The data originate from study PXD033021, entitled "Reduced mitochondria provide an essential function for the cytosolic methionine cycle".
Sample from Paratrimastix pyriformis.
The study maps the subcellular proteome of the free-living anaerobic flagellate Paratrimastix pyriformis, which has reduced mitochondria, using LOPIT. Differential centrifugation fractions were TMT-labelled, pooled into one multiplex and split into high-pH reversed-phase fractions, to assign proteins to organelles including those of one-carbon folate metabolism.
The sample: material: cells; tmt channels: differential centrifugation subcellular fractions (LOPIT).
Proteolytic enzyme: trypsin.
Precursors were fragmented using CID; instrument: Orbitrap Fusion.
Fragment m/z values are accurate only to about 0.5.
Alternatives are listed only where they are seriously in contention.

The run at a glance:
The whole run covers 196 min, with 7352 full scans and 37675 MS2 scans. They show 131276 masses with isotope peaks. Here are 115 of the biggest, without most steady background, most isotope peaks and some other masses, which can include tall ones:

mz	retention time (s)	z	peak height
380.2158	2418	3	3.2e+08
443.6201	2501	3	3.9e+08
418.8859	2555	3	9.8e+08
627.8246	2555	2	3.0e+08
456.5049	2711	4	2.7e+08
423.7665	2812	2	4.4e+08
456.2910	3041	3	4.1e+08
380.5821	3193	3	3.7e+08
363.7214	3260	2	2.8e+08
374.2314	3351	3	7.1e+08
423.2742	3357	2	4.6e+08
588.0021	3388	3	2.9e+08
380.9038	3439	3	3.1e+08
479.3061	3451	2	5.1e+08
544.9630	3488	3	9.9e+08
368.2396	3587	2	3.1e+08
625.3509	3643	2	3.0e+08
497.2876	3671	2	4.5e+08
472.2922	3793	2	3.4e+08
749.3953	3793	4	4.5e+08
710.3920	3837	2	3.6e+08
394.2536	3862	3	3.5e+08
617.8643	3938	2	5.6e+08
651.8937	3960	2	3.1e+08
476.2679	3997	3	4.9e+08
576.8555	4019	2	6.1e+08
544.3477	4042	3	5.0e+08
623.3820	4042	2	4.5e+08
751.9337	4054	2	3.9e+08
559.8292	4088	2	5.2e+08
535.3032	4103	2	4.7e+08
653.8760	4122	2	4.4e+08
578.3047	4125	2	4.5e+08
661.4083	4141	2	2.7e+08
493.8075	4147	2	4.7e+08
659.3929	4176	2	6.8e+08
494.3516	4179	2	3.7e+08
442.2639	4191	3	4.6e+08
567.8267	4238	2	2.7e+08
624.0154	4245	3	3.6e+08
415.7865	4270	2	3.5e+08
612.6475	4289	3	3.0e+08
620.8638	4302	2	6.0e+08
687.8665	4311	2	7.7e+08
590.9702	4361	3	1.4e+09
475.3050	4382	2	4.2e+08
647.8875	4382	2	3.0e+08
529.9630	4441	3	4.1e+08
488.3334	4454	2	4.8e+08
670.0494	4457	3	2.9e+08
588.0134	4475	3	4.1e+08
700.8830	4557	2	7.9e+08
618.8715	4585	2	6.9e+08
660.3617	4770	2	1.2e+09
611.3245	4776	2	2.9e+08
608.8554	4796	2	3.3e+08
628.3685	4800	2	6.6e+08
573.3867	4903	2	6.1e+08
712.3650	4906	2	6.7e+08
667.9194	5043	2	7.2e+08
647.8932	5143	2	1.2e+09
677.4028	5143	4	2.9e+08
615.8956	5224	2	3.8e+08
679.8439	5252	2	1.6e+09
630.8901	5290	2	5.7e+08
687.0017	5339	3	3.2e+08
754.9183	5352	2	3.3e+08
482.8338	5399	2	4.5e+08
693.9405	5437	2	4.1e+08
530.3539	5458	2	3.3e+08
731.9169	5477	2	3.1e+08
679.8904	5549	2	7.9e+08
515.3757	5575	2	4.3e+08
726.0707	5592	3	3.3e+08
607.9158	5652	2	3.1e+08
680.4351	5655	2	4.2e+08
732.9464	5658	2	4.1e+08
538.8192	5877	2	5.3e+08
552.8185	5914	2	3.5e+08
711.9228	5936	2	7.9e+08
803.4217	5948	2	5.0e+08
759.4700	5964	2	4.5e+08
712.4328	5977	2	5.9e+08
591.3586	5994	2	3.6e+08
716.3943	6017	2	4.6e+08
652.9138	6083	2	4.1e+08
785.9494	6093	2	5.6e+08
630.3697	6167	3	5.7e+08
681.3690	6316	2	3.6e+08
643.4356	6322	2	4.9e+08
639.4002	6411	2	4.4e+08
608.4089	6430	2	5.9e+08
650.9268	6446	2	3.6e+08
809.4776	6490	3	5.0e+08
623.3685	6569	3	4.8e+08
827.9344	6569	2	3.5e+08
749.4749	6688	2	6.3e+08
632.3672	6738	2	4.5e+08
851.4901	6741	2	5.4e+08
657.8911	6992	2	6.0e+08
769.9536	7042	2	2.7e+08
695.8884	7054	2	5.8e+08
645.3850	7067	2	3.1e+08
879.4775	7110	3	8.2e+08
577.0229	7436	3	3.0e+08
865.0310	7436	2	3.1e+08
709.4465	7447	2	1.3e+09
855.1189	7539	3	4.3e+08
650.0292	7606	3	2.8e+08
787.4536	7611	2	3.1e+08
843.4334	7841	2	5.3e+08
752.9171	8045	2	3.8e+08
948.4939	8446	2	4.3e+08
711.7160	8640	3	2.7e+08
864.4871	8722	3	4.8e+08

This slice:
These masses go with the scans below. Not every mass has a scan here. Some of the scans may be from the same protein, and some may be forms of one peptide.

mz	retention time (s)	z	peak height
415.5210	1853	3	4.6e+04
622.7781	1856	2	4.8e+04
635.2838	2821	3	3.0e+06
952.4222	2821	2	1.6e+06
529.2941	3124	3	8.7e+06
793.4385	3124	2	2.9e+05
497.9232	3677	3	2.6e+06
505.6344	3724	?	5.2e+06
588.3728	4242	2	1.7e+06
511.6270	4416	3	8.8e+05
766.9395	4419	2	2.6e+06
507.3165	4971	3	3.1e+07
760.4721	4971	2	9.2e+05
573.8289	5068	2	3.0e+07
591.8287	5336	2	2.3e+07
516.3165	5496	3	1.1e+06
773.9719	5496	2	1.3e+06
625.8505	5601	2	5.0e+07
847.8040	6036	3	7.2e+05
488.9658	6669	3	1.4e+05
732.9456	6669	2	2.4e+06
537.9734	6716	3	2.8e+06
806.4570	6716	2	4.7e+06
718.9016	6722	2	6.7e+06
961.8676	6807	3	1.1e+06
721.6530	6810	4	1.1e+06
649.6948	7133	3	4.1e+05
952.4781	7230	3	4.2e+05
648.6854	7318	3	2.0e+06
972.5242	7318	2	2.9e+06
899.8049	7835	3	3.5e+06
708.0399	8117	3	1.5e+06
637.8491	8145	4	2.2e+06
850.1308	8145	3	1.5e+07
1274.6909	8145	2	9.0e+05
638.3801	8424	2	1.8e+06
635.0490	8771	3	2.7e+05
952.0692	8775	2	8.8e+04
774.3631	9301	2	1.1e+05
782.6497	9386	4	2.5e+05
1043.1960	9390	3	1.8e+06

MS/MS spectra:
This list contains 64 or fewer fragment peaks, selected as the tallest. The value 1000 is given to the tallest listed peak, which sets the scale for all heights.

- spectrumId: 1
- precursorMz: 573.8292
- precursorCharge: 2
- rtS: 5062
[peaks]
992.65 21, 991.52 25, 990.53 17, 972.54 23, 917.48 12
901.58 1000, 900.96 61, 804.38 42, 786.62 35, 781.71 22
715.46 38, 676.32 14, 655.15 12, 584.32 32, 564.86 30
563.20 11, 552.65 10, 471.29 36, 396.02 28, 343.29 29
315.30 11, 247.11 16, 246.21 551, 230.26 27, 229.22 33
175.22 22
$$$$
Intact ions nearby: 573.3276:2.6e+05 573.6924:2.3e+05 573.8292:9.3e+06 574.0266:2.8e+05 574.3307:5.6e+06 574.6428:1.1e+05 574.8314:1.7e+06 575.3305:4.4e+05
Top hit: [TMT6plex]-LQIMADAR
Confidence in the match: 99%
Marked peaks:
175.22,y1+
229.22,y2-NH3+
246.21,y2+
315.30,a1+
343.29,b1+
471.29,b2+
564.86,parent-H2O++
584.32,b3+
676.32,y6+
715.46,b4+
786.62,b5+
804.38,y7+
901.58,b6+
972.54,b7+

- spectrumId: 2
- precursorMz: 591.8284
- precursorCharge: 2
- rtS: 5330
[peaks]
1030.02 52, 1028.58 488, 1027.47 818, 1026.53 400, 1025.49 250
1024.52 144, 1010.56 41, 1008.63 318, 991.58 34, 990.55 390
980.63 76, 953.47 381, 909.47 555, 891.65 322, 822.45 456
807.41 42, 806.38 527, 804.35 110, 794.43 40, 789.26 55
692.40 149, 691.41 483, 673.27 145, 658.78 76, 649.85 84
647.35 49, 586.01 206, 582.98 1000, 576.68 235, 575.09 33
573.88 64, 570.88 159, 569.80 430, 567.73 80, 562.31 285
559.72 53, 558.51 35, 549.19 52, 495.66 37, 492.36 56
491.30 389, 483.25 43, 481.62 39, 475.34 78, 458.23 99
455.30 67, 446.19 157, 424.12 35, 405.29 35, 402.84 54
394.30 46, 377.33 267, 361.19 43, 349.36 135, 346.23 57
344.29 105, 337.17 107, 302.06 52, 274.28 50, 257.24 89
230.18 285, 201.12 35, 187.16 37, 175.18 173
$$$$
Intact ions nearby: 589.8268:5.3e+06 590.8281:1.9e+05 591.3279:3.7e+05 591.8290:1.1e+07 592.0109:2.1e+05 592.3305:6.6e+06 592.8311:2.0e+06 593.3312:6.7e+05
Top hit: [TMT6plex]-FNVTMSVR
Confidence in the match: 99%
Marked peaks:
175.18,y1+
257.24,y2-NH3+
274.28,y2+
344.29,y3-NH3+
349.36,a1+
361.19,y3+
377.33,b1+
475.34,y4-NH3+
491.30,b2+
562.31,a3+
582.98,parent-H2O++
691.41,b4+
692.40,y6+
794.43,a5+
804.35,b5-H2O+
806.38,y7+
807.41,y7+ 13C
822.45,b5+
909.47,b6+
980.63,a7+
990.55,b7-H2O+
1008.63,b7+

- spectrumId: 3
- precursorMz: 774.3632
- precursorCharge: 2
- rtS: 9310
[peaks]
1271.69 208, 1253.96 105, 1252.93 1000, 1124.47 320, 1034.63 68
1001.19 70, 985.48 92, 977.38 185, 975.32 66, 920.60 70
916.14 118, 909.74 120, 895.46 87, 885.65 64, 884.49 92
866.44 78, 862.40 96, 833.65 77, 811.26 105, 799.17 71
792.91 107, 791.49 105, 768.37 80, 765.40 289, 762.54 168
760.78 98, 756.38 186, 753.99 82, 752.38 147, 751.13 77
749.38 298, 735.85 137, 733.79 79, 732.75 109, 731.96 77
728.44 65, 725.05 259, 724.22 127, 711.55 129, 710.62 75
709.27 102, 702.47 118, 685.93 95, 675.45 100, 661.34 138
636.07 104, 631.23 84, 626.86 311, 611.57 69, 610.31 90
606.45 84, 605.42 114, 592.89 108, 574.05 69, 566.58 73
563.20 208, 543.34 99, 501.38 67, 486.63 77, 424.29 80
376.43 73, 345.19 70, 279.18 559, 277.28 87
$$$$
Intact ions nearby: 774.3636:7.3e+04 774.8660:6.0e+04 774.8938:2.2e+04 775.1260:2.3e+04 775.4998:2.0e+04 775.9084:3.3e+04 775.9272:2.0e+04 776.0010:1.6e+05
Top hit: LYFFDLWDDGTR
Confidence in the match: 99%
Marked peaks:
424.29,b3+
543.34,a4+
563.20,y5+
749.38,y6+
765.40,parent-H2O++
862.40,y7+
977.38,y8+
985.48,b7+
1124.47,y9+
1271.69,y10+

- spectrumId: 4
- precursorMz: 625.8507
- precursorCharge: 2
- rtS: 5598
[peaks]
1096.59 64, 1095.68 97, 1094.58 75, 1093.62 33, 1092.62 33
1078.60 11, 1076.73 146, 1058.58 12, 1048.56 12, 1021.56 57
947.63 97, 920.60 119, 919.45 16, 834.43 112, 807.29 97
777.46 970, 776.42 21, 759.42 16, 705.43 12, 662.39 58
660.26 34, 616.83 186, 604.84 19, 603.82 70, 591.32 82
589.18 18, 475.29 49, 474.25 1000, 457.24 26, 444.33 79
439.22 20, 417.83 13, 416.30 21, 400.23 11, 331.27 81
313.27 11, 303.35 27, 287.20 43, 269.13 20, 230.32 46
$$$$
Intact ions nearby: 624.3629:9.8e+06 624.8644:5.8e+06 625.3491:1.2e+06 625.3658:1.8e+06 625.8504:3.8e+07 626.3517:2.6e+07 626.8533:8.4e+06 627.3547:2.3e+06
Top hit: [TMT6plex]-TIFADGLER
Confidence in the match: 99%
Marked peaks:
287.20,y2-NH3+
303.35,a1+
331.27,b1+
416.30,a2+
444.33,b2+
457.24,y4-NH3+
474.25,y4+
475.29,y4+ 13C
591.32,b3+
616.83,parent-H2O++
660.26,y6+
662.39,b4+
759.42,b5-H2O+
777.46,b5+
807.29,y7+
834.43,b6+
920.60,y8+
947.63,b7+
1058.58,b8-H2O+
1076.73,b8+

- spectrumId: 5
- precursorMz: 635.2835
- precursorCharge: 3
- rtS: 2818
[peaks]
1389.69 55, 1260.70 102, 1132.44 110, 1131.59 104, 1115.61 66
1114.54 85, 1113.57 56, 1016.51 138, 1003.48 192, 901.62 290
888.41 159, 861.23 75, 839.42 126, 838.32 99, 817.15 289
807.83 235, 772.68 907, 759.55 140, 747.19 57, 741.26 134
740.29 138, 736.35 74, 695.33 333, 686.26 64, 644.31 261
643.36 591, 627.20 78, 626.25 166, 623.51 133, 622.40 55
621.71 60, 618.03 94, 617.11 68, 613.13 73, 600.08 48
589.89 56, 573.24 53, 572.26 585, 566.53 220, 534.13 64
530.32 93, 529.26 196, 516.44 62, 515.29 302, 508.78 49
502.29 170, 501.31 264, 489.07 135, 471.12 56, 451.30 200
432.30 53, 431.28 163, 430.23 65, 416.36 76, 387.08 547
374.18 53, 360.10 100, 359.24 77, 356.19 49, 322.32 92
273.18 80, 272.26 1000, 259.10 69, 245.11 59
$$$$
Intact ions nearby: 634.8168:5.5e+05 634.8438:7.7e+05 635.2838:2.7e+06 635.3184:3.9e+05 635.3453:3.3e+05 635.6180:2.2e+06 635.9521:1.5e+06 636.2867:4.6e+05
Top hit: [TMT6plex]-EAAAAEEDDEEQDPR
Confidence in the match: 99%
Marked peaks:
272.26,y2+
322.32,b5++
359.24,b1+
430.23,b2+
451.30,b7++
501.31,b3+
508.78,b8++
515.29,y4+
516.44,y4+ 13C
566.53,b9++
572.26,b4+
573.24,b4+ 13C
626.25,y5-H2O+
627.20,y5-H2O+ 13C
643.36,b5+
644.31,y5+
686.26,b11-H2O++
695.33,b11++
759.55,b12++
807.83,b13-H2O++
817.15,b13++
888.41,y7+
901.62,b7+
1003.48,y8+
1016.51,b8+
1113.57,b9-H2O+
1131.59,b9+
1132.44,y9+
1260.70,b10+
1389.69,b11+

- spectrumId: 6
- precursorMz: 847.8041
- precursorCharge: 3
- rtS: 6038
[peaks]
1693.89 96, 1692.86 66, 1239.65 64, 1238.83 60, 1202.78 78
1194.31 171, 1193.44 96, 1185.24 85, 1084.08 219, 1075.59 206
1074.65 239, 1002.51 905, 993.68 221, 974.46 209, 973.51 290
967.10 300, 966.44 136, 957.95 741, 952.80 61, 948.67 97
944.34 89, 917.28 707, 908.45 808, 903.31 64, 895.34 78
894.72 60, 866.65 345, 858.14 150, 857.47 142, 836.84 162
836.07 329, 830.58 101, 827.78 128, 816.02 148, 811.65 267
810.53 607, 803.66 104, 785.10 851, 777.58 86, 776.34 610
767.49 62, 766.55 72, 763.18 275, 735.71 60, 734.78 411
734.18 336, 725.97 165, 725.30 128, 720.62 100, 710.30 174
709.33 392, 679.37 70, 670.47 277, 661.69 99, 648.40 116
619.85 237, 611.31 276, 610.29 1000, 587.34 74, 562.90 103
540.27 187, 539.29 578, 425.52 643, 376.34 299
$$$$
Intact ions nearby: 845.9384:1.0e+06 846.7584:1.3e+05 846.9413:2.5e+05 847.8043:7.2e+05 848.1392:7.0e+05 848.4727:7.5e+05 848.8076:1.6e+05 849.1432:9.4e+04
Top hit: [TMT6plex]-K[TMT6plex]FDQFNTQTYTVAYK[TMT6plex]
Confidence in the match: 99%
Marked peaks:
376.34,y1+
425.52,b3++
539.29,y2+
540.27,y2+ 13C
562.90,b5++
587.34,b1+
610.29,y3+
611.31,y3+ 13C
619.85,b6++
670.47,b7++
709.33,y4+ or y10++
725.30,b8-H2O++
734.78,b8++
785.10,b9++
810.53,y5+
811.65,y5+ 13C
857.47,b10-H2O++
866.65,b10++
895.34,y13-H2O++
917.28,b11++
966.44,b12++
973.51,y6+
974.46,y6+ 13C
1002.51,b13++
1074.65,y7+
1075.59,y7+ 13C
1202.78,y8+
1238.83,b6+
1692.86,y12+

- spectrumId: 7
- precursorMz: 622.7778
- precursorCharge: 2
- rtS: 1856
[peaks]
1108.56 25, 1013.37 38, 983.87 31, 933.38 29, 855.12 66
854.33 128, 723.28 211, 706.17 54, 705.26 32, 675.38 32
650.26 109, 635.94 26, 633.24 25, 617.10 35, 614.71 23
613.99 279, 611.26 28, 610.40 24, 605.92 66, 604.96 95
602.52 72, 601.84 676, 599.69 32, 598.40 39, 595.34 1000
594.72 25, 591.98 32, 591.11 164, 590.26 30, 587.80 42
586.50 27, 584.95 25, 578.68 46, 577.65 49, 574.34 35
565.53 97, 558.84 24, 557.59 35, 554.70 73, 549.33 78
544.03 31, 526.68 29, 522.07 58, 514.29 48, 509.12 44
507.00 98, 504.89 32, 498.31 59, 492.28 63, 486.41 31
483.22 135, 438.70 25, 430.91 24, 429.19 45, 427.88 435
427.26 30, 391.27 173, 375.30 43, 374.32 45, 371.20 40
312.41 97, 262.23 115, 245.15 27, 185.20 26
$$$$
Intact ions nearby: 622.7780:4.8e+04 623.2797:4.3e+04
Top hit: FNEMQPGEHR
Confidence in the match: 99%
Marked peaks:
245.15,b2-NH3+
262.23,b2+
312.41,y2+
374.32,b3-NH3+
391.27,b3+
427.88,y7++
483.22,y8-H2O++
498.31,y4+
595.34,y5+
613.99,parent-H2O++
633.24,b5-NH3+
650.26,b5+
723.28,y6+
854.33,y7+
933.38,b8+

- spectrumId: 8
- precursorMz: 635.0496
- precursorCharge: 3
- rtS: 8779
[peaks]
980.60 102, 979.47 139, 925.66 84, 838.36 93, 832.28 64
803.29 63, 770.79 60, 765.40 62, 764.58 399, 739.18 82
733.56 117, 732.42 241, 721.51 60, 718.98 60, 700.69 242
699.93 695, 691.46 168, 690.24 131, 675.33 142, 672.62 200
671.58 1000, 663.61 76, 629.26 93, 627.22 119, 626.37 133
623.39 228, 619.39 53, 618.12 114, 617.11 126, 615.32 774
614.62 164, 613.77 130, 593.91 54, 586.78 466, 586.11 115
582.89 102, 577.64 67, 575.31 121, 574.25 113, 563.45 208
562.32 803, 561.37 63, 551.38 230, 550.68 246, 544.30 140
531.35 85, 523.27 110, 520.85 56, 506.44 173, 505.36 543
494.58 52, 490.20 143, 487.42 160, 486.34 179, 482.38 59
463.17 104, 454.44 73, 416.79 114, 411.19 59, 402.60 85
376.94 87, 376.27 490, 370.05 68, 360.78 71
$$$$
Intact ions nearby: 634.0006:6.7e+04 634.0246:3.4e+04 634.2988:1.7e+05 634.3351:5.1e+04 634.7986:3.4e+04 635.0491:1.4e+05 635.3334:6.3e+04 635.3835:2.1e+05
Top hit: [TMT6plex]-LSFIPAIEAGIGEK[TMT6plex]
Confidence in the match: 99%
Marked peaks:
376.27,y1+
486.34,b7++
505.36,y2+
506.44,y2+ 13C
523.27,y8++
544.30,y3-H2O+
562.32,y3+
563.45,y3+ 13C
586.78,b9++
615.32,b10++
629.26,parent-H2O+++
671.58,b11++
675.33,y4+
699.93,b12++
732.42,y5+
733.56,y5+ 13C
764.58,b13++

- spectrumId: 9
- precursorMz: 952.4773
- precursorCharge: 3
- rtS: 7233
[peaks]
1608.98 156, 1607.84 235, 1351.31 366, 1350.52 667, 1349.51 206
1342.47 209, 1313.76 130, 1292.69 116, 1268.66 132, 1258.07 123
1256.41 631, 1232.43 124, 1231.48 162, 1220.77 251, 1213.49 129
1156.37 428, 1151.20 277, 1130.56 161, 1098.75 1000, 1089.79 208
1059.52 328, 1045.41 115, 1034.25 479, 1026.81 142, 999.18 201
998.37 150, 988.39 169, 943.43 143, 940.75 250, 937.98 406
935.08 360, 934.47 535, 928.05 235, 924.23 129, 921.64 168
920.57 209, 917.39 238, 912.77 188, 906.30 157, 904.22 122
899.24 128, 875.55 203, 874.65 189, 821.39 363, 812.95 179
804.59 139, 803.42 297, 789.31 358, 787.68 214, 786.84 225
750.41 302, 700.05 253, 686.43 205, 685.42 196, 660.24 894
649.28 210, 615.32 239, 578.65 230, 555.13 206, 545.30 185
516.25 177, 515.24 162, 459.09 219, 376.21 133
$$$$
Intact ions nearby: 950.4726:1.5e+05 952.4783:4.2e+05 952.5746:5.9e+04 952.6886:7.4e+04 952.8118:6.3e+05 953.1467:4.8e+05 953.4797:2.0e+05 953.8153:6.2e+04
Top hit: [TMT6plex]-DAEDEAGAAATPEIEINFARPWPR
Confidence in the match: 99%
Marked peaks:
545.30,b3+
555.13,y4+
660.24,b4+
700.05,y11++
789.31,b5+
812.95,y13++
899.24,y15++
917.39,b7+
934.47,y16++
988.39,b8+
998.37,y18++
1034.25,y19++
1059.52,b9+
1098.75,y20++
1130.56,b10+
1151.20,b20++
1156.37,y21++
1213.49,b11-H2O+
1220.77,y22++
1231.48,b11+
1232.43,b11+ 13C
1256.41,y23++
1268.66,y10-NH3+
1292.69,b22++
1607.84,y13-NH3+
1608.98,y13-NH3+ 13C

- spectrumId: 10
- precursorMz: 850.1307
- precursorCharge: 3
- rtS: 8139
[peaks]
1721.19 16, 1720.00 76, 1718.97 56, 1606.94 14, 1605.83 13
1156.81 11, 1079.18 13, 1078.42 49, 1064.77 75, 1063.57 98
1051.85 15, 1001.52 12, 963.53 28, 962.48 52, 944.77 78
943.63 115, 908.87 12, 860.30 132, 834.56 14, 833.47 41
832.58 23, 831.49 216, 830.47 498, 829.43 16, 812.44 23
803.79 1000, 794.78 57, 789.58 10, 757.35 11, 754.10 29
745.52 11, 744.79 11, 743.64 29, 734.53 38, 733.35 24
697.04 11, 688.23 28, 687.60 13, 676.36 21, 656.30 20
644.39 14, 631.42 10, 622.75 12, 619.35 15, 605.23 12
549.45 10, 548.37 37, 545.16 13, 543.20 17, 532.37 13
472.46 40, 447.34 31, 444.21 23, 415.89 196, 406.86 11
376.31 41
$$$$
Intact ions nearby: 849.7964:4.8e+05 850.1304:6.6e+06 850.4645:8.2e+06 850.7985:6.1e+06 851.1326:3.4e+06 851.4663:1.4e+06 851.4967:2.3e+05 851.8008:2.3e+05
Top hit: [TMT6plex]-DFIEVETPTMNVIPGGATAK[TMT6plex]
Confidence in the match: 99%
Marked peaks:
376.31,y1+
415.89,y7++
447.34,y2+
472.46,y8++
548.37,y3+
549.45,y3+ 13C
676.36,y5+
733.35,y6+
743.64,y13++
754.10,b11++
803.79,b12++
812.44,y7-H2O+
830.47,y7+
831.49,y7+ 13C
833.47,b5+
834.56,b5+ 13C
860.30,b13++
943.63,y8+
944.77,y8+ 13C
962.48,b6+
1063.57,b7+
1605.83,b12+
1606.94,b12+ 13C
1718.97,b13+

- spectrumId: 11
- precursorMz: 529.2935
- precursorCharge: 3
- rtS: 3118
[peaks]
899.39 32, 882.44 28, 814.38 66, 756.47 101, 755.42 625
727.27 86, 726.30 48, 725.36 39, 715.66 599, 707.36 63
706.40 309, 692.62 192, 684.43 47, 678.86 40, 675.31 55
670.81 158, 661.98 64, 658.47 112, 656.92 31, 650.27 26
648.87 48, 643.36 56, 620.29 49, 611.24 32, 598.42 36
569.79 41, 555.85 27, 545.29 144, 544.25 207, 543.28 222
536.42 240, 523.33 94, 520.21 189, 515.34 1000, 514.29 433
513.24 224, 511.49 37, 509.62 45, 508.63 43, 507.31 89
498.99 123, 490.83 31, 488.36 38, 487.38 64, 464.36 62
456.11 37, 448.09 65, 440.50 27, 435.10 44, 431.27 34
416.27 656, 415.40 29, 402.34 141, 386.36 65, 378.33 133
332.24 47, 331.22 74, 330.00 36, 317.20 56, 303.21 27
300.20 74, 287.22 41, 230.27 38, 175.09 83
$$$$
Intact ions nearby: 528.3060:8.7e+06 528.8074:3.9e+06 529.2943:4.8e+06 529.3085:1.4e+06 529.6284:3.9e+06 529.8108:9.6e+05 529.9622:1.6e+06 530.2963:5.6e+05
Top hit: [TMT6plex]-GVEC[Carbamidomethyl]RPPLTTAR
Confidence in the match: 99%
Marked peaks:
175.09,y1+
287.22,b1+
378.33,y7++
386.36,b2+
416.27,b5++
431.27,y4-NH3+
487.38,a3+
513.24,b7++
515.34,b3+
523.33,parent-H2O+++
536.42,y9++
543.28,y5-H2O+
569.79,b8++
658.47,y6+
670.81,b10++
675.31,b4+
706.40,b11++
755.42,y7+
756.47,y7+ 13C
814.38,b5-NH3+

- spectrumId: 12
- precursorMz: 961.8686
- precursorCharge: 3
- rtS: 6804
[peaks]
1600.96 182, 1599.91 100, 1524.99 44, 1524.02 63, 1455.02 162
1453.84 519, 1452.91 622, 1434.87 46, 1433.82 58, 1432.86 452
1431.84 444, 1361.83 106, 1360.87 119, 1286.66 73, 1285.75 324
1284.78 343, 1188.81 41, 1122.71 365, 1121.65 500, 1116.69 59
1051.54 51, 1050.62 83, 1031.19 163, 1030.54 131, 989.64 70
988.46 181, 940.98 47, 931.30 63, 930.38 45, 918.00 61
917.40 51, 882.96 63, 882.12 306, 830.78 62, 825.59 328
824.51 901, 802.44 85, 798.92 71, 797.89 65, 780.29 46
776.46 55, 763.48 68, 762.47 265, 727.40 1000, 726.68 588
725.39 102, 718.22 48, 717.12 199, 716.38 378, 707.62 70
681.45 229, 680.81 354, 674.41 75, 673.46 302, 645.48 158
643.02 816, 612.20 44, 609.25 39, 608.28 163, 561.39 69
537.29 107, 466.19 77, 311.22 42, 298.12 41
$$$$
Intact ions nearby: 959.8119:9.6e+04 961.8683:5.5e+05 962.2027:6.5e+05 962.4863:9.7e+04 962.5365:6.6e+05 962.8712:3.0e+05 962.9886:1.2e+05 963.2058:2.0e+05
Top hit: [TMT6plex]-PVVEAVPEAPAAAPAPAQGEEPLSK[TMT6plex]
Confidence in the match: 99%
Marked peaks:
466.19,y6++
643.02,y10++
645.48,b11++
673.46,y4+
674.41,y4+ 13C
680.81,b12++
716.38,b13++
725.39,b5+
727.40,y12++
762.47,y13++
797.89,y14++
802.44,y5+
824.51,b6+
825.59,b6+ 13C
882.12,y16++
917.40,y17++
988.46,y7+
989.64,y7+ 13C
1030.54,y19++
1050.62,b8+
1051.54,b8+ 13C
1116.69,y8+
1121.65,b9+
1122.71,b9+ 13C
1284.78,y10+
1285.75,y10+ 13C
1360.87,b12+
1361.83,b12+ 13C
1431.84,b13+
1432.86,b13+ 13C
1452.91,y12+
1453.84,y12+ 13C
1599.91,b15+

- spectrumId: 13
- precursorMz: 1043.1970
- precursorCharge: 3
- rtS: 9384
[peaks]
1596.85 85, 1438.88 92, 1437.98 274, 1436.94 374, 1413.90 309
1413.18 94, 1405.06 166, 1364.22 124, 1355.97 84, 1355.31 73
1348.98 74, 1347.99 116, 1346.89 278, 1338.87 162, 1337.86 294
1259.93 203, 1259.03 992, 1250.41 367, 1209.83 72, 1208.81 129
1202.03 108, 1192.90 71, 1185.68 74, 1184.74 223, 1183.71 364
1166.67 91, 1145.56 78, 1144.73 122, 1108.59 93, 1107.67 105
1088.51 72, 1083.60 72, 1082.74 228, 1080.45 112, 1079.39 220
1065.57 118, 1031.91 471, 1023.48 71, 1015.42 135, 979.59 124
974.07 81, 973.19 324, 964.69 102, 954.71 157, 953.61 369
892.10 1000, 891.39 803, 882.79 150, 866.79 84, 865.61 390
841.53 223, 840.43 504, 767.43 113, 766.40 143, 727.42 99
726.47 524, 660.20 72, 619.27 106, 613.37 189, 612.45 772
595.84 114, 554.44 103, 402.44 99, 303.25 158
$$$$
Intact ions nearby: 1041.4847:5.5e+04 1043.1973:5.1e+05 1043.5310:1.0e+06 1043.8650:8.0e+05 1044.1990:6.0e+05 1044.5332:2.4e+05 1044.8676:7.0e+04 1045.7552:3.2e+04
Top hit: [TMT6plex]-FELFVNQTEVC[Carbamidomethyl]NAYTELNNPLVQR
Confidence in the match: 99%
Marked peaks:
303.25,y2+
402.44,y3+
554.44,b7++
612.45,y5+
613.37,y5+ 13C
619.27,b3+
726.47,y6+
727.42,y6+ 13C
766.40,b4+ or y13++
840.43,y7+
841.53,y7+ 13C
865.61,b5+
866.79,b5+ 13C
882.79,b13-H2O++
891.39,b13++
953.61,y8+
954.71,y8+ 13C
973.19,b14++
979.59,b6+
1023.48,b15++
1065.57,y9-NH3+
1082.74,y9+
1083.60,y9+ 13C
1088.51,b16++
1107.67,b7+
1108.59,b7+ 13C
1144.73,b17++
1166.67,y10-NH3+
1183.71,y10+
1184.74,y10+ 13C
1192.90,b18-H2O++
1202.03,b18++
1208.81,b8+
1209.83,b8+ 13C
1259.03,b19++
1337.86,b9+
1338.87,b9+ 13C
1346.89,y11+
1347.99,y11+ 13C
1413.18,b22++
1436.94,b10+
1437.98,b10+ 13C
1596.85,b11+

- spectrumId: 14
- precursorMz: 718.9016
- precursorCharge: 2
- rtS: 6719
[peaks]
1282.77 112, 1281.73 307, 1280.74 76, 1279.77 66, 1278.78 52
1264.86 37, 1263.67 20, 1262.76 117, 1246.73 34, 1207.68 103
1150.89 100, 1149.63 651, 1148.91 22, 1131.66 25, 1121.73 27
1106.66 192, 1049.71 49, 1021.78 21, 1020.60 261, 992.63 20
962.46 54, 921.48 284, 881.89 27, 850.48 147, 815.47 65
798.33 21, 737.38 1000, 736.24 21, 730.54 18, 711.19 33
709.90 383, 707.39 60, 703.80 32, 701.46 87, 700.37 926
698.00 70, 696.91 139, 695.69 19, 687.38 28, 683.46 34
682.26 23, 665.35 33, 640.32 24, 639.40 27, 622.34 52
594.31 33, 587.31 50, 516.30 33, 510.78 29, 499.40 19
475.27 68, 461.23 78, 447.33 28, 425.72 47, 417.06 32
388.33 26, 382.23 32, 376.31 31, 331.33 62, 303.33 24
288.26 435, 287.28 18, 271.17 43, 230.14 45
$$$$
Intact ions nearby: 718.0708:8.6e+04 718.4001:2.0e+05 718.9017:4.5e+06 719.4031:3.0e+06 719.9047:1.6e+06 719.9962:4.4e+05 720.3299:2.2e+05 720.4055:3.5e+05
Top hit: [TMT6plex]-TGSFDLAVELR
Confidence in the match: 99%
Marked peaks:
271.17,y2-NH3+
288.26,y2+
303.33,a1+
331.33,b1+
388.33,b2+
447.33,a3+
475.27,b3+
499.40,y4-NH3+
516.30,y4+
587.31,y5+
594.31,a4+
622.34,b4+
683.46,y6-NH3+
700.37,y6+
701.46,y6+ 13C
709.90,parent-H2O++
737.38,b5+
815.47,y7+
850.48,b6+
921.48,b7+
962.46,y8+
992.63,a8+
1020.60,b8+
1021.78,b8+ 13C
1049.71,y9+
1106.66,y10+
1121.73,a9+
1131.66,b9-H2O+
1149.63,b9+
1262.76,b10+
1263.67,b10+ 13C

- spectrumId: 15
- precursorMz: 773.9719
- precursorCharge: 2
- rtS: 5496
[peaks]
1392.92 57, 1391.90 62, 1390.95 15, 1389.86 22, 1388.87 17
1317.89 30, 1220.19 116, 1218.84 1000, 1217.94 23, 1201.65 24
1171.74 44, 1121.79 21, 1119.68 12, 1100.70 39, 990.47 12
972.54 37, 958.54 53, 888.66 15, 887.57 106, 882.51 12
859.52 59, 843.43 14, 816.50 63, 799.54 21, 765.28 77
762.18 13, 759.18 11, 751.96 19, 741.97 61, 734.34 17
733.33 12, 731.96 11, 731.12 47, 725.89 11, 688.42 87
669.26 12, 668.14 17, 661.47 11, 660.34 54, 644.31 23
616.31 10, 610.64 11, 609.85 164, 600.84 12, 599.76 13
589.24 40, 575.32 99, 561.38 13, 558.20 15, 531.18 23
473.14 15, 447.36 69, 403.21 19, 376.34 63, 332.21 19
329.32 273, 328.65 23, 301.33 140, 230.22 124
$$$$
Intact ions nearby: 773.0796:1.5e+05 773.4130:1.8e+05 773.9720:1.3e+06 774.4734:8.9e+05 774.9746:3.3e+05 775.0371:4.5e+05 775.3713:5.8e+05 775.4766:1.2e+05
Top hit: [TMT6plex]-VPYAAQLQAK[TMT6plex]
Confidence in the match: 99%
Marked peaks:
301.33,a1+
329.32,b1+
376.34,y1+
447.36,y2+
575.32,y3+
589.24,b3+
609.85,y9++
660.34,b4+
661.47,b4+ 13C
688.42,y4+
799.54,y5-NH3+
816.50,y5+
859.52,b6+
887.57,y6+
888.66,y6+ 13C
958.54,y7+
972.54,b7+
1100.70,b8+
1121.79,y8+
1171.74,b9+
1201.65,y9-NH3+
1218.84,y9+

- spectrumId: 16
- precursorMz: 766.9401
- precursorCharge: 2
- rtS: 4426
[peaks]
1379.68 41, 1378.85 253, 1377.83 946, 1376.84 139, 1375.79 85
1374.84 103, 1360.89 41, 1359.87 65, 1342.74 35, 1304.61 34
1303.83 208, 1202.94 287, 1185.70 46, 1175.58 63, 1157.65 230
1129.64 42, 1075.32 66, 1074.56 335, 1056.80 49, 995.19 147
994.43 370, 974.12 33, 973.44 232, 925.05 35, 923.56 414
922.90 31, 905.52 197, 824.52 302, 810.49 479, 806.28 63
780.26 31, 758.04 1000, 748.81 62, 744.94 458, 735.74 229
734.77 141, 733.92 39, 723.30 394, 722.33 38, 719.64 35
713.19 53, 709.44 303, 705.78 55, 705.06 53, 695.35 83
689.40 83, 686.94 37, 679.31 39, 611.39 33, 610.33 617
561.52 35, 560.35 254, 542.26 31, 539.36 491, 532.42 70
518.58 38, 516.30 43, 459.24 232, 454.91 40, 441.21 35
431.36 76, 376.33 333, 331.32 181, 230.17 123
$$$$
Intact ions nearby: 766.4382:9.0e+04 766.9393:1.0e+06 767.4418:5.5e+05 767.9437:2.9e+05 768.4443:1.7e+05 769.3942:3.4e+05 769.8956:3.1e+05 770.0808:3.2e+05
Against scan 6, this peptide measures about 1008.52 Da lighter. Shared peaks include scan 6's y1+, y2+, y3+, y5+, y6+, y7+ and y8+.
Top hit: [TMT6plex]-TQTYTVAYK[TMT6plex]
Confidence in the match: 99%
Marked peaks:
331.32,b1+
376.33,y1+
431.36,a2+
441.21,b2-H2O+
459.24,b2+
532.42,a3+
539.36,y2+
542.26,b3-H2O+
560.35,b3+
561.52,b3+ 13C
610.33,y3+
611.39,y3+ 13C
695.35,a4+
709.44,y4+
723.30,b4+
758.04,parent-H2O++
810.49,y5+
824.52,b5+
905.52,b6-H2O+
923.56,b6+
973.44,y6+
994.43,b7+
1056.80,y7-H2O+
1074.56,y7+
1129.64,a8+
1157.65,b8+
1185.70,y8-NH3+
1202.94,y8+

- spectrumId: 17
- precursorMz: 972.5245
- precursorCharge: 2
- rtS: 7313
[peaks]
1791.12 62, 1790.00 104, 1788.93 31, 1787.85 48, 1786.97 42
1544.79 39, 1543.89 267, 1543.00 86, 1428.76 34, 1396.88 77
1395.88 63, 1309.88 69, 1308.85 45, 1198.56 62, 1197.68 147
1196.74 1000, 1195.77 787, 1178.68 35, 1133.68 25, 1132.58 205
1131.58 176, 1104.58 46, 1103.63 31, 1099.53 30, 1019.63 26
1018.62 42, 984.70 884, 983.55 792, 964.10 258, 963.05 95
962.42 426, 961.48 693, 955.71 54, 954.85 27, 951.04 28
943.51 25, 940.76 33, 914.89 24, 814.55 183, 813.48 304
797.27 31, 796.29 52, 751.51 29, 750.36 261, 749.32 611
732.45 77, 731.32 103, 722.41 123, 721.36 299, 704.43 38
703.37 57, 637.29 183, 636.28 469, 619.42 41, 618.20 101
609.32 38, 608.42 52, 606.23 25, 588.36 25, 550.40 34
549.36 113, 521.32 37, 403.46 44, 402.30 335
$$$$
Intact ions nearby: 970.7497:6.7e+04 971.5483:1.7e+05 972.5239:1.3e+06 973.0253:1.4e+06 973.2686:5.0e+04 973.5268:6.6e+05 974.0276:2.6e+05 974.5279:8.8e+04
Top hit: [TMT6plex]-GDFSIPDGLPQAQLTR
Confidence in the match: 99%
Marked peaks:
402.30,b2+
403.46,b2+ 13C
521.32,a3+
549.36,b3+
550.40,b3+ 13C
588.36,y5+
608.42,a4+
618.20,b4-H2O+
636.28,b4+
637.29,b4+ 13C
721.36,a5+
731.32,b5-H2O+
749.32,b5+
750.36,b5+ 13C
813.48,y7+
814.55,y7+ 13C
943.51,b7-H2O+
961.48,b7+
962.42,b7+ 13C
983.55,y9+
1018.62,b8+
1019.63,b8+ 13C
1103.63,a9+
1131.58,b9+
1178.68,y11-NH3+
1195.77,y11+
1308.85,y12+
1395.88,y13+
1543.00,y14+

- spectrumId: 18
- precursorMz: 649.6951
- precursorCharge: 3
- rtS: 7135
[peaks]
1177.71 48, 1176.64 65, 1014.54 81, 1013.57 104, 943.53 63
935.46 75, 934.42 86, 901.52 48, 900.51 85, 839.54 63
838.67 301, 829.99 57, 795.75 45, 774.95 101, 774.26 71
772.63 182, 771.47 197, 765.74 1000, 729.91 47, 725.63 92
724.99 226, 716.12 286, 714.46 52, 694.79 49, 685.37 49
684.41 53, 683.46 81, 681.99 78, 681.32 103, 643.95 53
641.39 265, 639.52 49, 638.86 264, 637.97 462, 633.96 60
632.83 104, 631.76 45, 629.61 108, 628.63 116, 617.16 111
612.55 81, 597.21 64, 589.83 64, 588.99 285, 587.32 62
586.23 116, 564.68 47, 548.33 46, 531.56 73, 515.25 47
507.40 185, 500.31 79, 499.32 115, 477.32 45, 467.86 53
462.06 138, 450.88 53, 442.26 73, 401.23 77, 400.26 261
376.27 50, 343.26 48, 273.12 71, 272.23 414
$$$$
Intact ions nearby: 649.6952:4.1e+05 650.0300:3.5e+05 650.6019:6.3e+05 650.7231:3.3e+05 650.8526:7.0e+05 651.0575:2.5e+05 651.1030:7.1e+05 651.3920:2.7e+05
Top hit: [TMT6plex]-LVGLAGC[Carbamidomethyl]LYGQSVQPR
Confidence in the match: 99%
Marked peaks:
272.23,y2+
343.26,b1+
400.26,y3+
401.23,y3+ 13C
442.26,b2+
467.86,y8++
499.32,y4+ or b3+
507.40,b8++
586.23,y5+
588.99,b9++
612.55,b4+
617.16,b10++
632.83,y11++
681.32,b11++
683.46,b5+
714.46,y6+
716.12,b12-H2O++ or y13-H2O++
724.99,y13++ or b12++
765.74,b13-H2O++
771.47,y7+
838.67,b14++
900.51,b7+
901.52,b7+ 13C
934.42,y8+
1013.57,b8+
1014.54,b8+ 13C
1176.64,b9+
1177.71,b9+ 13C

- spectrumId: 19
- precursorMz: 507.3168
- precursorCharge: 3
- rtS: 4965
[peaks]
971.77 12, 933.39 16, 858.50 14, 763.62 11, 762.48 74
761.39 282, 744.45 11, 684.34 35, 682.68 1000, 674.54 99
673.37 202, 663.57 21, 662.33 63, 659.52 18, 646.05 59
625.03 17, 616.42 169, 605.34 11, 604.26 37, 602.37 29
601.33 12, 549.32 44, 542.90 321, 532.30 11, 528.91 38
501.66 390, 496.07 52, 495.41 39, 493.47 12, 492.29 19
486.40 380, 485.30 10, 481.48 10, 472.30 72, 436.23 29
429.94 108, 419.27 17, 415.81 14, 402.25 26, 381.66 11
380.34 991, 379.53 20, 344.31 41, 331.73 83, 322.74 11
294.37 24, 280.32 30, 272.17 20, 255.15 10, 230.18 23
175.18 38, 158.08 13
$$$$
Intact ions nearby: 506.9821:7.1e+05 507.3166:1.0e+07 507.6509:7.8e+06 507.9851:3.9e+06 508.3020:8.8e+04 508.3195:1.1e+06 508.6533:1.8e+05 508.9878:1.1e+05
Top hit: [TMT6plex]-K[TMT6plex]GDVLIFNR
Confidence in the match: 99%
Marked peaks:
175.18,y1+
294.37,b1++
331.73,y5++
380.34,b3++
429.94,b4++ or y7-H2O++
436.23,y3+
486.40,b5++
501.66,parent-H2O+++
542.90,b6++
549.32,y4+
616.42,b7++ or a2+
662.33,y5+
673.37,b8++
761.39,y6+
762.48,y6+ 13C

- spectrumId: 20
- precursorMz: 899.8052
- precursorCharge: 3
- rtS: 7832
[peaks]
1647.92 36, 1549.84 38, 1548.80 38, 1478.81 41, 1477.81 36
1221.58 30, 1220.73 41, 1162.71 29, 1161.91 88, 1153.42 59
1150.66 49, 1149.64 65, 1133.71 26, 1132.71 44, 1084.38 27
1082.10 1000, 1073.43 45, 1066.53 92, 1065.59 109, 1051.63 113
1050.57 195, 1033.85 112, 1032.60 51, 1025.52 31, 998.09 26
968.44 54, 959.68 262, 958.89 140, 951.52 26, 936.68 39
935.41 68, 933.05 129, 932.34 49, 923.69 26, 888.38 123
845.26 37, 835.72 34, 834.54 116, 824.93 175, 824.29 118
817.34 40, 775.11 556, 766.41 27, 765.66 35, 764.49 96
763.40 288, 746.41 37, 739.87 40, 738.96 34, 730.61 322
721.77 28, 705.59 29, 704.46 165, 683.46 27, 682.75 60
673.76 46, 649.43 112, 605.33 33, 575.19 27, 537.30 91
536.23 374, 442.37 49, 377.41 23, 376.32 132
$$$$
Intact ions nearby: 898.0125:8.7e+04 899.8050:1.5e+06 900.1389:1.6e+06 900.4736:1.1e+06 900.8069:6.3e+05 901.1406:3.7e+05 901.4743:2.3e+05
Top hit: [TMT6plex]-LVYVSC[Carbamidomethyl]NPDSLAVDTANLC[Carbamidomethyl]K[TMT6plex]
Confidence in the match: 99%
Marked peaks:
376.32,y1+
377.41,y1+ 13C
442.37,b2+
536.23,y2+
537.30,y2+ 13C
605.33,b3+
649.43,y3+
704.46,b4+
705.59,b4+ 13C
730.61,b11-H2O++
746.41,y4-NH3+
763.40,y4+
764.49,y4+ 13C
775.11,b12++
824.93,b13++
834.54,y5+
835.72,y5+ 13C
935.41,y6+
951.52,b6+
958.89,b16-H2O++
1032.60,y7-H2O+
1050.57,y7+
1051.63,y7+ 13C
1065.59,b7+
1066.53,b7+ 13C
1132.71,y8-NH3+
1133.71,y8-NH3+ 13C
1149.64,y8+
1150.66,y8+ 13C
1161.91,b19++
1220.73,y9+
1221.58,y9+ 13C
1477.81,b11+
1478.81,b11+ 13C
1548.80,b12+
1549.84,b12+ 13C
1647.92,b13+

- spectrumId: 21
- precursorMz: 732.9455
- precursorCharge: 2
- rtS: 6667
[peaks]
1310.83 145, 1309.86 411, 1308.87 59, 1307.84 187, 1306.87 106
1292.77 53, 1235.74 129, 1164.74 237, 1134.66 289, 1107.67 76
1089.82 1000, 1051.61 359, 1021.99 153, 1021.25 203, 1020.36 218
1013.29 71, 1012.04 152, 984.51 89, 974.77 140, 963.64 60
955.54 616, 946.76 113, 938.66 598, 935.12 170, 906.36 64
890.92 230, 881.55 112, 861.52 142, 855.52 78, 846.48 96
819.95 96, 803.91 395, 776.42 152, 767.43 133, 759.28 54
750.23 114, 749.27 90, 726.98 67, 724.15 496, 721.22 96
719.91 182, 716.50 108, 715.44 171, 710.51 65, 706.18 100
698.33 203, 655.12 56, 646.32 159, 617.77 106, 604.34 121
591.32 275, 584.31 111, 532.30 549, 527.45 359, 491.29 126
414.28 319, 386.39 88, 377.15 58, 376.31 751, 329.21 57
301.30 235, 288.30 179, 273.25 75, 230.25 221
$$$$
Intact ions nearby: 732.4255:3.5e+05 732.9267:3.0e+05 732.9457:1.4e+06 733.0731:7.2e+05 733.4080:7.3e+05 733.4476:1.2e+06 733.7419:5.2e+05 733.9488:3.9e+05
Top hit: [TMT6plex]-ALLGNYLDK[TMT6plex]
Confidence in the match: 99%
Marked peaks:
273.25,a1+
301.30,b1+
376.31,y1+
377.15,y1+ 13C
386.39,a2+
414.28,b2+
491.29,y2+
527.45,b3+
584.31,b4+
604.34,y3+
724.15,parent-H2O++
767.43,y4+
861.52,b6+
881.55,y5+
938.66,y6+
974.77,b7+
1051.61,y7+
1089.82,b8+
1164.74,y8+

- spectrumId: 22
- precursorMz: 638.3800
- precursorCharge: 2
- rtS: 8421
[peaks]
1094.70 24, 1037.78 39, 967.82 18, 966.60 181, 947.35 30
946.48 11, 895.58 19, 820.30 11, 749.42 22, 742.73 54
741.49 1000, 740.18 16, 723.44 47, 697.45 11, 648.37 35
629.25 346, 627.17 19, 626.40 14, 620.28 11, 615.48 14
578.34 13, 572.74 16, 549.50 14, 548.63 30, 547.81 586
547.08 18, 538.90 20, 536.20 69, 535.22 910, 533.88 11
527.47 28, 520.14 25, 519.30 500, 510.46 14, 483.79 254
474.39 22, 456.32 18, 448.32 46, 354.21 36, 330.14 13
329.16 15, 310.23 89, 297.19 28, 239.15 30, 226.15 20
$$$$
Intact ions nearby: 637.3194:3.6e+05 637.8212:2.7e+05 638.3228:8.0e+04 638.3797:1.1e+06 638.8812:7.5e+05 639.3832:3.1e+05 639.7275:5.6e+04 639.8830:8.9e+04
Top hit: [TMT6plex]-LIATLPGAAGY
Confidence in the match: 99%
Marked peaks:
239.15,y2+
310.23,y3+
527.47,b3+
535.22,y6+
536.20,y6+ 13C
629.25,parent-H2O++
648.37,y7+
723.44,b5-H2O+
741.49,b5+
749.42,y8+
966.60,b8+
1037.78,b9+
1094.70,b10+

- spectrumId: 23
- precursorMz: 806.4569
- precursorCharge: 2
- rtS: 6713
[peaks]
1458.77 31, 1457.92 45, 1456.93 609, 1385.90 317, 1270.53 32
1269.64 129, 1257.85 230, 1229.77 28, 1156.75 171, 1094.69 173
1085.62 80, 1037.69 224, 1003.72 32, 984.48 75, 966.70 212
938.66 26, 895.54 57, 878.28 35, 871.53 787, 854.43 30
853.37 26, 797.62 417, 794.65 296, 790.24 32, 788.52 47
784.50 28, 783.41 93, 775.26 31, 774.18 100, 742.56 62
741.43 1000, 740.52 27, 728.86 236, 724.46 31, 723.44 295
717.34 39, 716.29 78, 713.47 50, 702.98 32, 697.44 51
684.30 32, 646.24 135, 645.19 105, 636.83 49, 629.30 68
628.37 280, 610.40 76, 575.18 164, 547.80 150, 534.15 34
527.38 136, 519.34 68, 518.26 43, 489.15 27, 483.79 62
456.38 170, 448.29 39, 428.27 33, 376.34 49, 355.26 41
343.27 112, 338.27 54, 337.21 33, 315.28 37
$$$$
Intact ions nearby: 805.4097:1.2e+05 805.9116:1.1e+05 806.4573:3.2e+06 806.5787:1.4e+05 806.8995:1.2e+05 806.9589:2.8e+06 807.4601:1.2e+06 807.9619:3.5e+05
Compared with scan 22, the neutral mass is about 336.15 Da heavier. Shared peaks include scan 22's b3+, b5+, b8+, b9+ and b10+. Moved by the same mass: scan 22's y2+ to 575.18 (y5+ here), y3+ to 646.24 (y6+ here), y6+ to 871.53 (y9+ here), y7+ to 984.48 (y10+ here), y8+ to 1085.62 (y11+ here).
Top hit: [TMT6plex]-LIATLPGAAGYQAH
Confidence in the match: 99%
Marked peaks:
315.28,a1+
337.21,y3-H2O+
338.27,y3-NH3+
343.27,b1+
355.26,y3+
428.27,a2+
456.38,b2+
518.26,y4+
527.38,b3+
575.18,y5+
610.40,b4-H2O+
628.37,b4+
646.24,y6+
713.47,a5+
723.44,b5-H2O+
724.46,b5-H2O+ 13C
741.43,b5+
742.56,b5+ 13C
774.18,y8+
775.26,y8+ 13C
797.62,parent-H2O++
853.37,y9-H2O+
854.43,y9-NH3+
871.53,y9+
895.54,b7+
938.66,a8+
966.70,b8+
984.48,y10+
1037.69,b9+
1085.62,y11+
1094.69,b10+
1156.75,y12+
1229.77,a11+
1257.85,b11+
1269.64,y13+
1270.53,y13+ 13C
1385.90,b12+
1456.93,b13+
1457.92,b13+ 13C

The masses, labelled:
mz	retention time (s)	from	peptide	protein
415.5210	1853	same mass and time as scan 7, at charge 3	FNEMQPGEHR	Lysine--tRNA ligase (A0ABQ8UMQ7)
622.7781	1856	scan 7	FNEMQPGEHR	Lysine--tRNA ligase (A0ABQ8UMQ7)
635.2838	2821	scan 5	[TMT6plex]-EAAAAEEDDEEQDPR	Lysine--tRNA ligase (A0ABQ8UMQ7)
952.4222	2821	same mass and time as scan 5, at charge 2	[TMT6plex]-EAAAAEEDDEEQDPR	Lysine--tRNA ligase (A0ABQ8UMQ7)
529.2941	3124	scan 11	[TMT6plex]-GVEC[Carbamidomethyl]RPPLTTAR	Lysine--tRNA ligase (A0ABQ8UMQ7)
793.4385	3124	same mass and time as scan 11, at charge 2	[TMT6plex]-GVEC[Carbamidomethyl]RPPLTTAR	Lysine--tRNA ligase (A0ABQ8UMQ7)
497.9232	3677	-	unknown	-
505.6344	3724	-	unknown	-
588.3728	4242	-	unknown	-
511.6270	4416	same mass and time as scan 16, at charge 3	[TMT6plex]-TQTYTVAYK[TMT6plex]	Uncharacterized protein (A0ABQ8UQP4)
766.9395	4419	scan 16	[TMT6plex]-TQTYTVAYK[TMT6plex]	Uncharacterized protein (A0ABQ8UQP4)
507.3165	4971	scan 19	[TMT6plex]-K[TMT6plex]GDVLIFNR	Uncharacterized protein (A0ABQ8UQP4)
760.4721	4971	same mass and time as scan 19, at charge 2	[TMT6plex]-K[TMT6plex]GDVLIFNR	Uncharacterized protein (A0ABQ8UQP4)
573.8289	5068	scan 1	[TMT6plex]-LQIMADAR	Lysine--tRNA ligase (A0ABQ8UMQ7)
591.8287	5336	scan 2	[TMT6plex]-FNVTMSVR	Lysine--tRNA ligase (A0ABQ8UMQ7)
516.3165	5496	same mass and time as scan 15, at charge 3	[TMT6plex]-VPYAAQLQAK[TMT6plex]	S-adenosylmethionine-dependent methyltransferase (A0ABQ8UTB0)
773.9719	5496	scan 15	[TMT6plex]-VPYAAQLQAK[TMT6plex]	S-adenosylmethionine-dependent methyltransferase (A0ABQ8UTB0)
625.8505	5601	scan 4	[TMT6plex]-TIFADGLER	Lysine--tRNA ligase (A0ABQ8UMQ7)
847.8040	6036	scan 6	[TMT6plex]-K[TMT6plex]FDQFNTQTYTVAYK[TMT6plex]	Uncharacterized protein (A0ABQ8UQP4)
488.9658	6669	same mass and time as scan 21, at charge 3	[TMT6plex]-ALLGNYLDK[TMT6plex]	Uncharacterized protein (A0ABQ8UQP4)
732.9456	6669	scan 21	[TMT6plex]-ALLGNYLDK[TMT6plex]	Uncharacterized protein (A0ABQ8UQP4)
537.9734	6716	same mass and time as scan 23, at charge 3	[TMT6plex]-LIATLPGAAGYQAH	Uncharacterized protein (A0ABQ8UQP4)
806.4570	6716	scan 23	[TMT6plex]-LIATLPGAAGYQAH	Uncharacterized protein (A0ABQ8UQP4)
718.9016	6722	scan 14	[TMT6plex]-TGSFDLAVELR	Uncharacterized protein (A0ABQ8UQP4)
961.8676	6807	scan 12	[TMT6plex]-PVVEAVPEAPAAAPAPAQGEEPLSK[TMT6plex]	Lysine--tRNA ligase (A0ABQ8UMQ7)
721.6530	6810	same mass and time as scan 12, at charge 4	[TMT6plex]-PVVEAVPEAPAAAPAPAQGEEPLSK[TMT6plex]	Lysine--tRNA ligase (A0ABQ8UMQ7)
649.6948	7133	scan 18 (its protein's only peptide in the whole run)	[TMT6plex]-LVGLAGC[Carbamidomethyl]LYGQSVQPR	Conserved oligomeric Golgi complex subunit 1 (COG1) (A0ABQ8V0K5) (rests on one peptide)
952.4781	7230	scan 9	[TMT6plex]-DAEDEAGAAATPEIEINFARPWPR	Lysine--tRNA ligase (A0ABQ8UMQ7)
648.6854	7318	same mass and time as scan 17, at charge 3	[TMT6plex]-GDFSIPDGLPQAQLTR	Uncharacterized protein (A0ABQ8UQP4)
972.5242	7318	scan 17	[TMT6plex]-GDFSIPDGLPQAQLTR	Uncharacterized protein (A0ABQ8UQP4)
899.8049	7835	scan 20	[TMT6plex]-LVYVSC[Carbamidomethyl]NPDSLAVDTANLC[Carbamidomethyl]K[TMT6plex]	S-adenosylmethionine-dependent methyltransferase (A0ABQ8UTB0)
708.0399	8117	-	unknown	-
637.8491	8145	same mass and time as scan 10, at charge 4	[TMT6plex]-DFIEVETPTMNVIPGGATAK[TMT6plex]	Lysine--tRNA ligase (A0ABQ8UMQ7)
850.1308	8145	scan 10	[TMT6plex]-DFIEVETPTMNVIPGGATAK[TMT6plex]	Lysine--tRNA ligase (A0ABQ8UMQ7)
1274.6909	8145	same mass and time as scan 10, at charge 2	[TMT6plex]-DFIEVETPTMNVIPGGATAK[TMT6plex]	Lysine--tRNA ligase (A0ABQ8UMQ7)
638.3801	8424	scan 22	[TMT6plex]-LIATLPGAAGY	Uncharacterized protein (A0ABQ8UQP4)
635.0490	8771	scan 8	[TMT6plex]-LSFIPAIEAGIGEK[TMT6plex]	Lysine--tRNA ligase (A0ABQ8UMQ7)
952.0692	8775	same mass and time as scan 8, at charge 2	[TMT6plex]-LSFIPAIEAGIGEK[TMT6plex]	Lysine--tRNA ligase (A0ABQ8UMQ7)
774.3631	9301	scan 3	LYFFDLWDDGTR	Lysine--tRNA ligase (A0ABQ8UMQ7)
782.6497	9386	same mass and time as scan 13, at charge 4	[TMT6plex]-FELFVNQTEVC[Carbamidomethyl]NAYTELNNPLVQR	Lysine--tRNA ligase (A0ABQ8UMQ7)
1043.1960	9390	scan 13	[TMT6plex]-FELFVNQTEVC[Carbamidomethyl]NAYTELNNPLVQR	Lysine--tRNA ligase (A0ABQ8UMQ7)

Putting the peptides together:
- Scans 1, 2, 3, 4, 5, 7, 8, 9, 10, 11, 12 and 13: 12 peptides of Lysine--tRNA ligase (PAPYR_3512, A0ABQ8UMQ7). These scans cover residues 6-30, 70-84, 93-101, 109-116, 122-131, 152-171, 267-286, 385-422, 444-455 and 500-523 of its 753 residues.
- Scans 6, 14, 16, 17, 19, 21, 22 and 23: 8 peptides of Uncharacterized protein (PAPYR_5081, A0ABQ8UQP4). These scans cover residues 8-22, 28-36, 82-95, 109-117, 130-140 and 156-171 of its 235 residues.
- Scans 15 and 20: 2 peptides of S-adenosylmethionine-dependent methyltransferase (PAPYR_994, A0ABQ8UTB0). These scans cover residues 308-317 and 964-983 of its 1026 residues.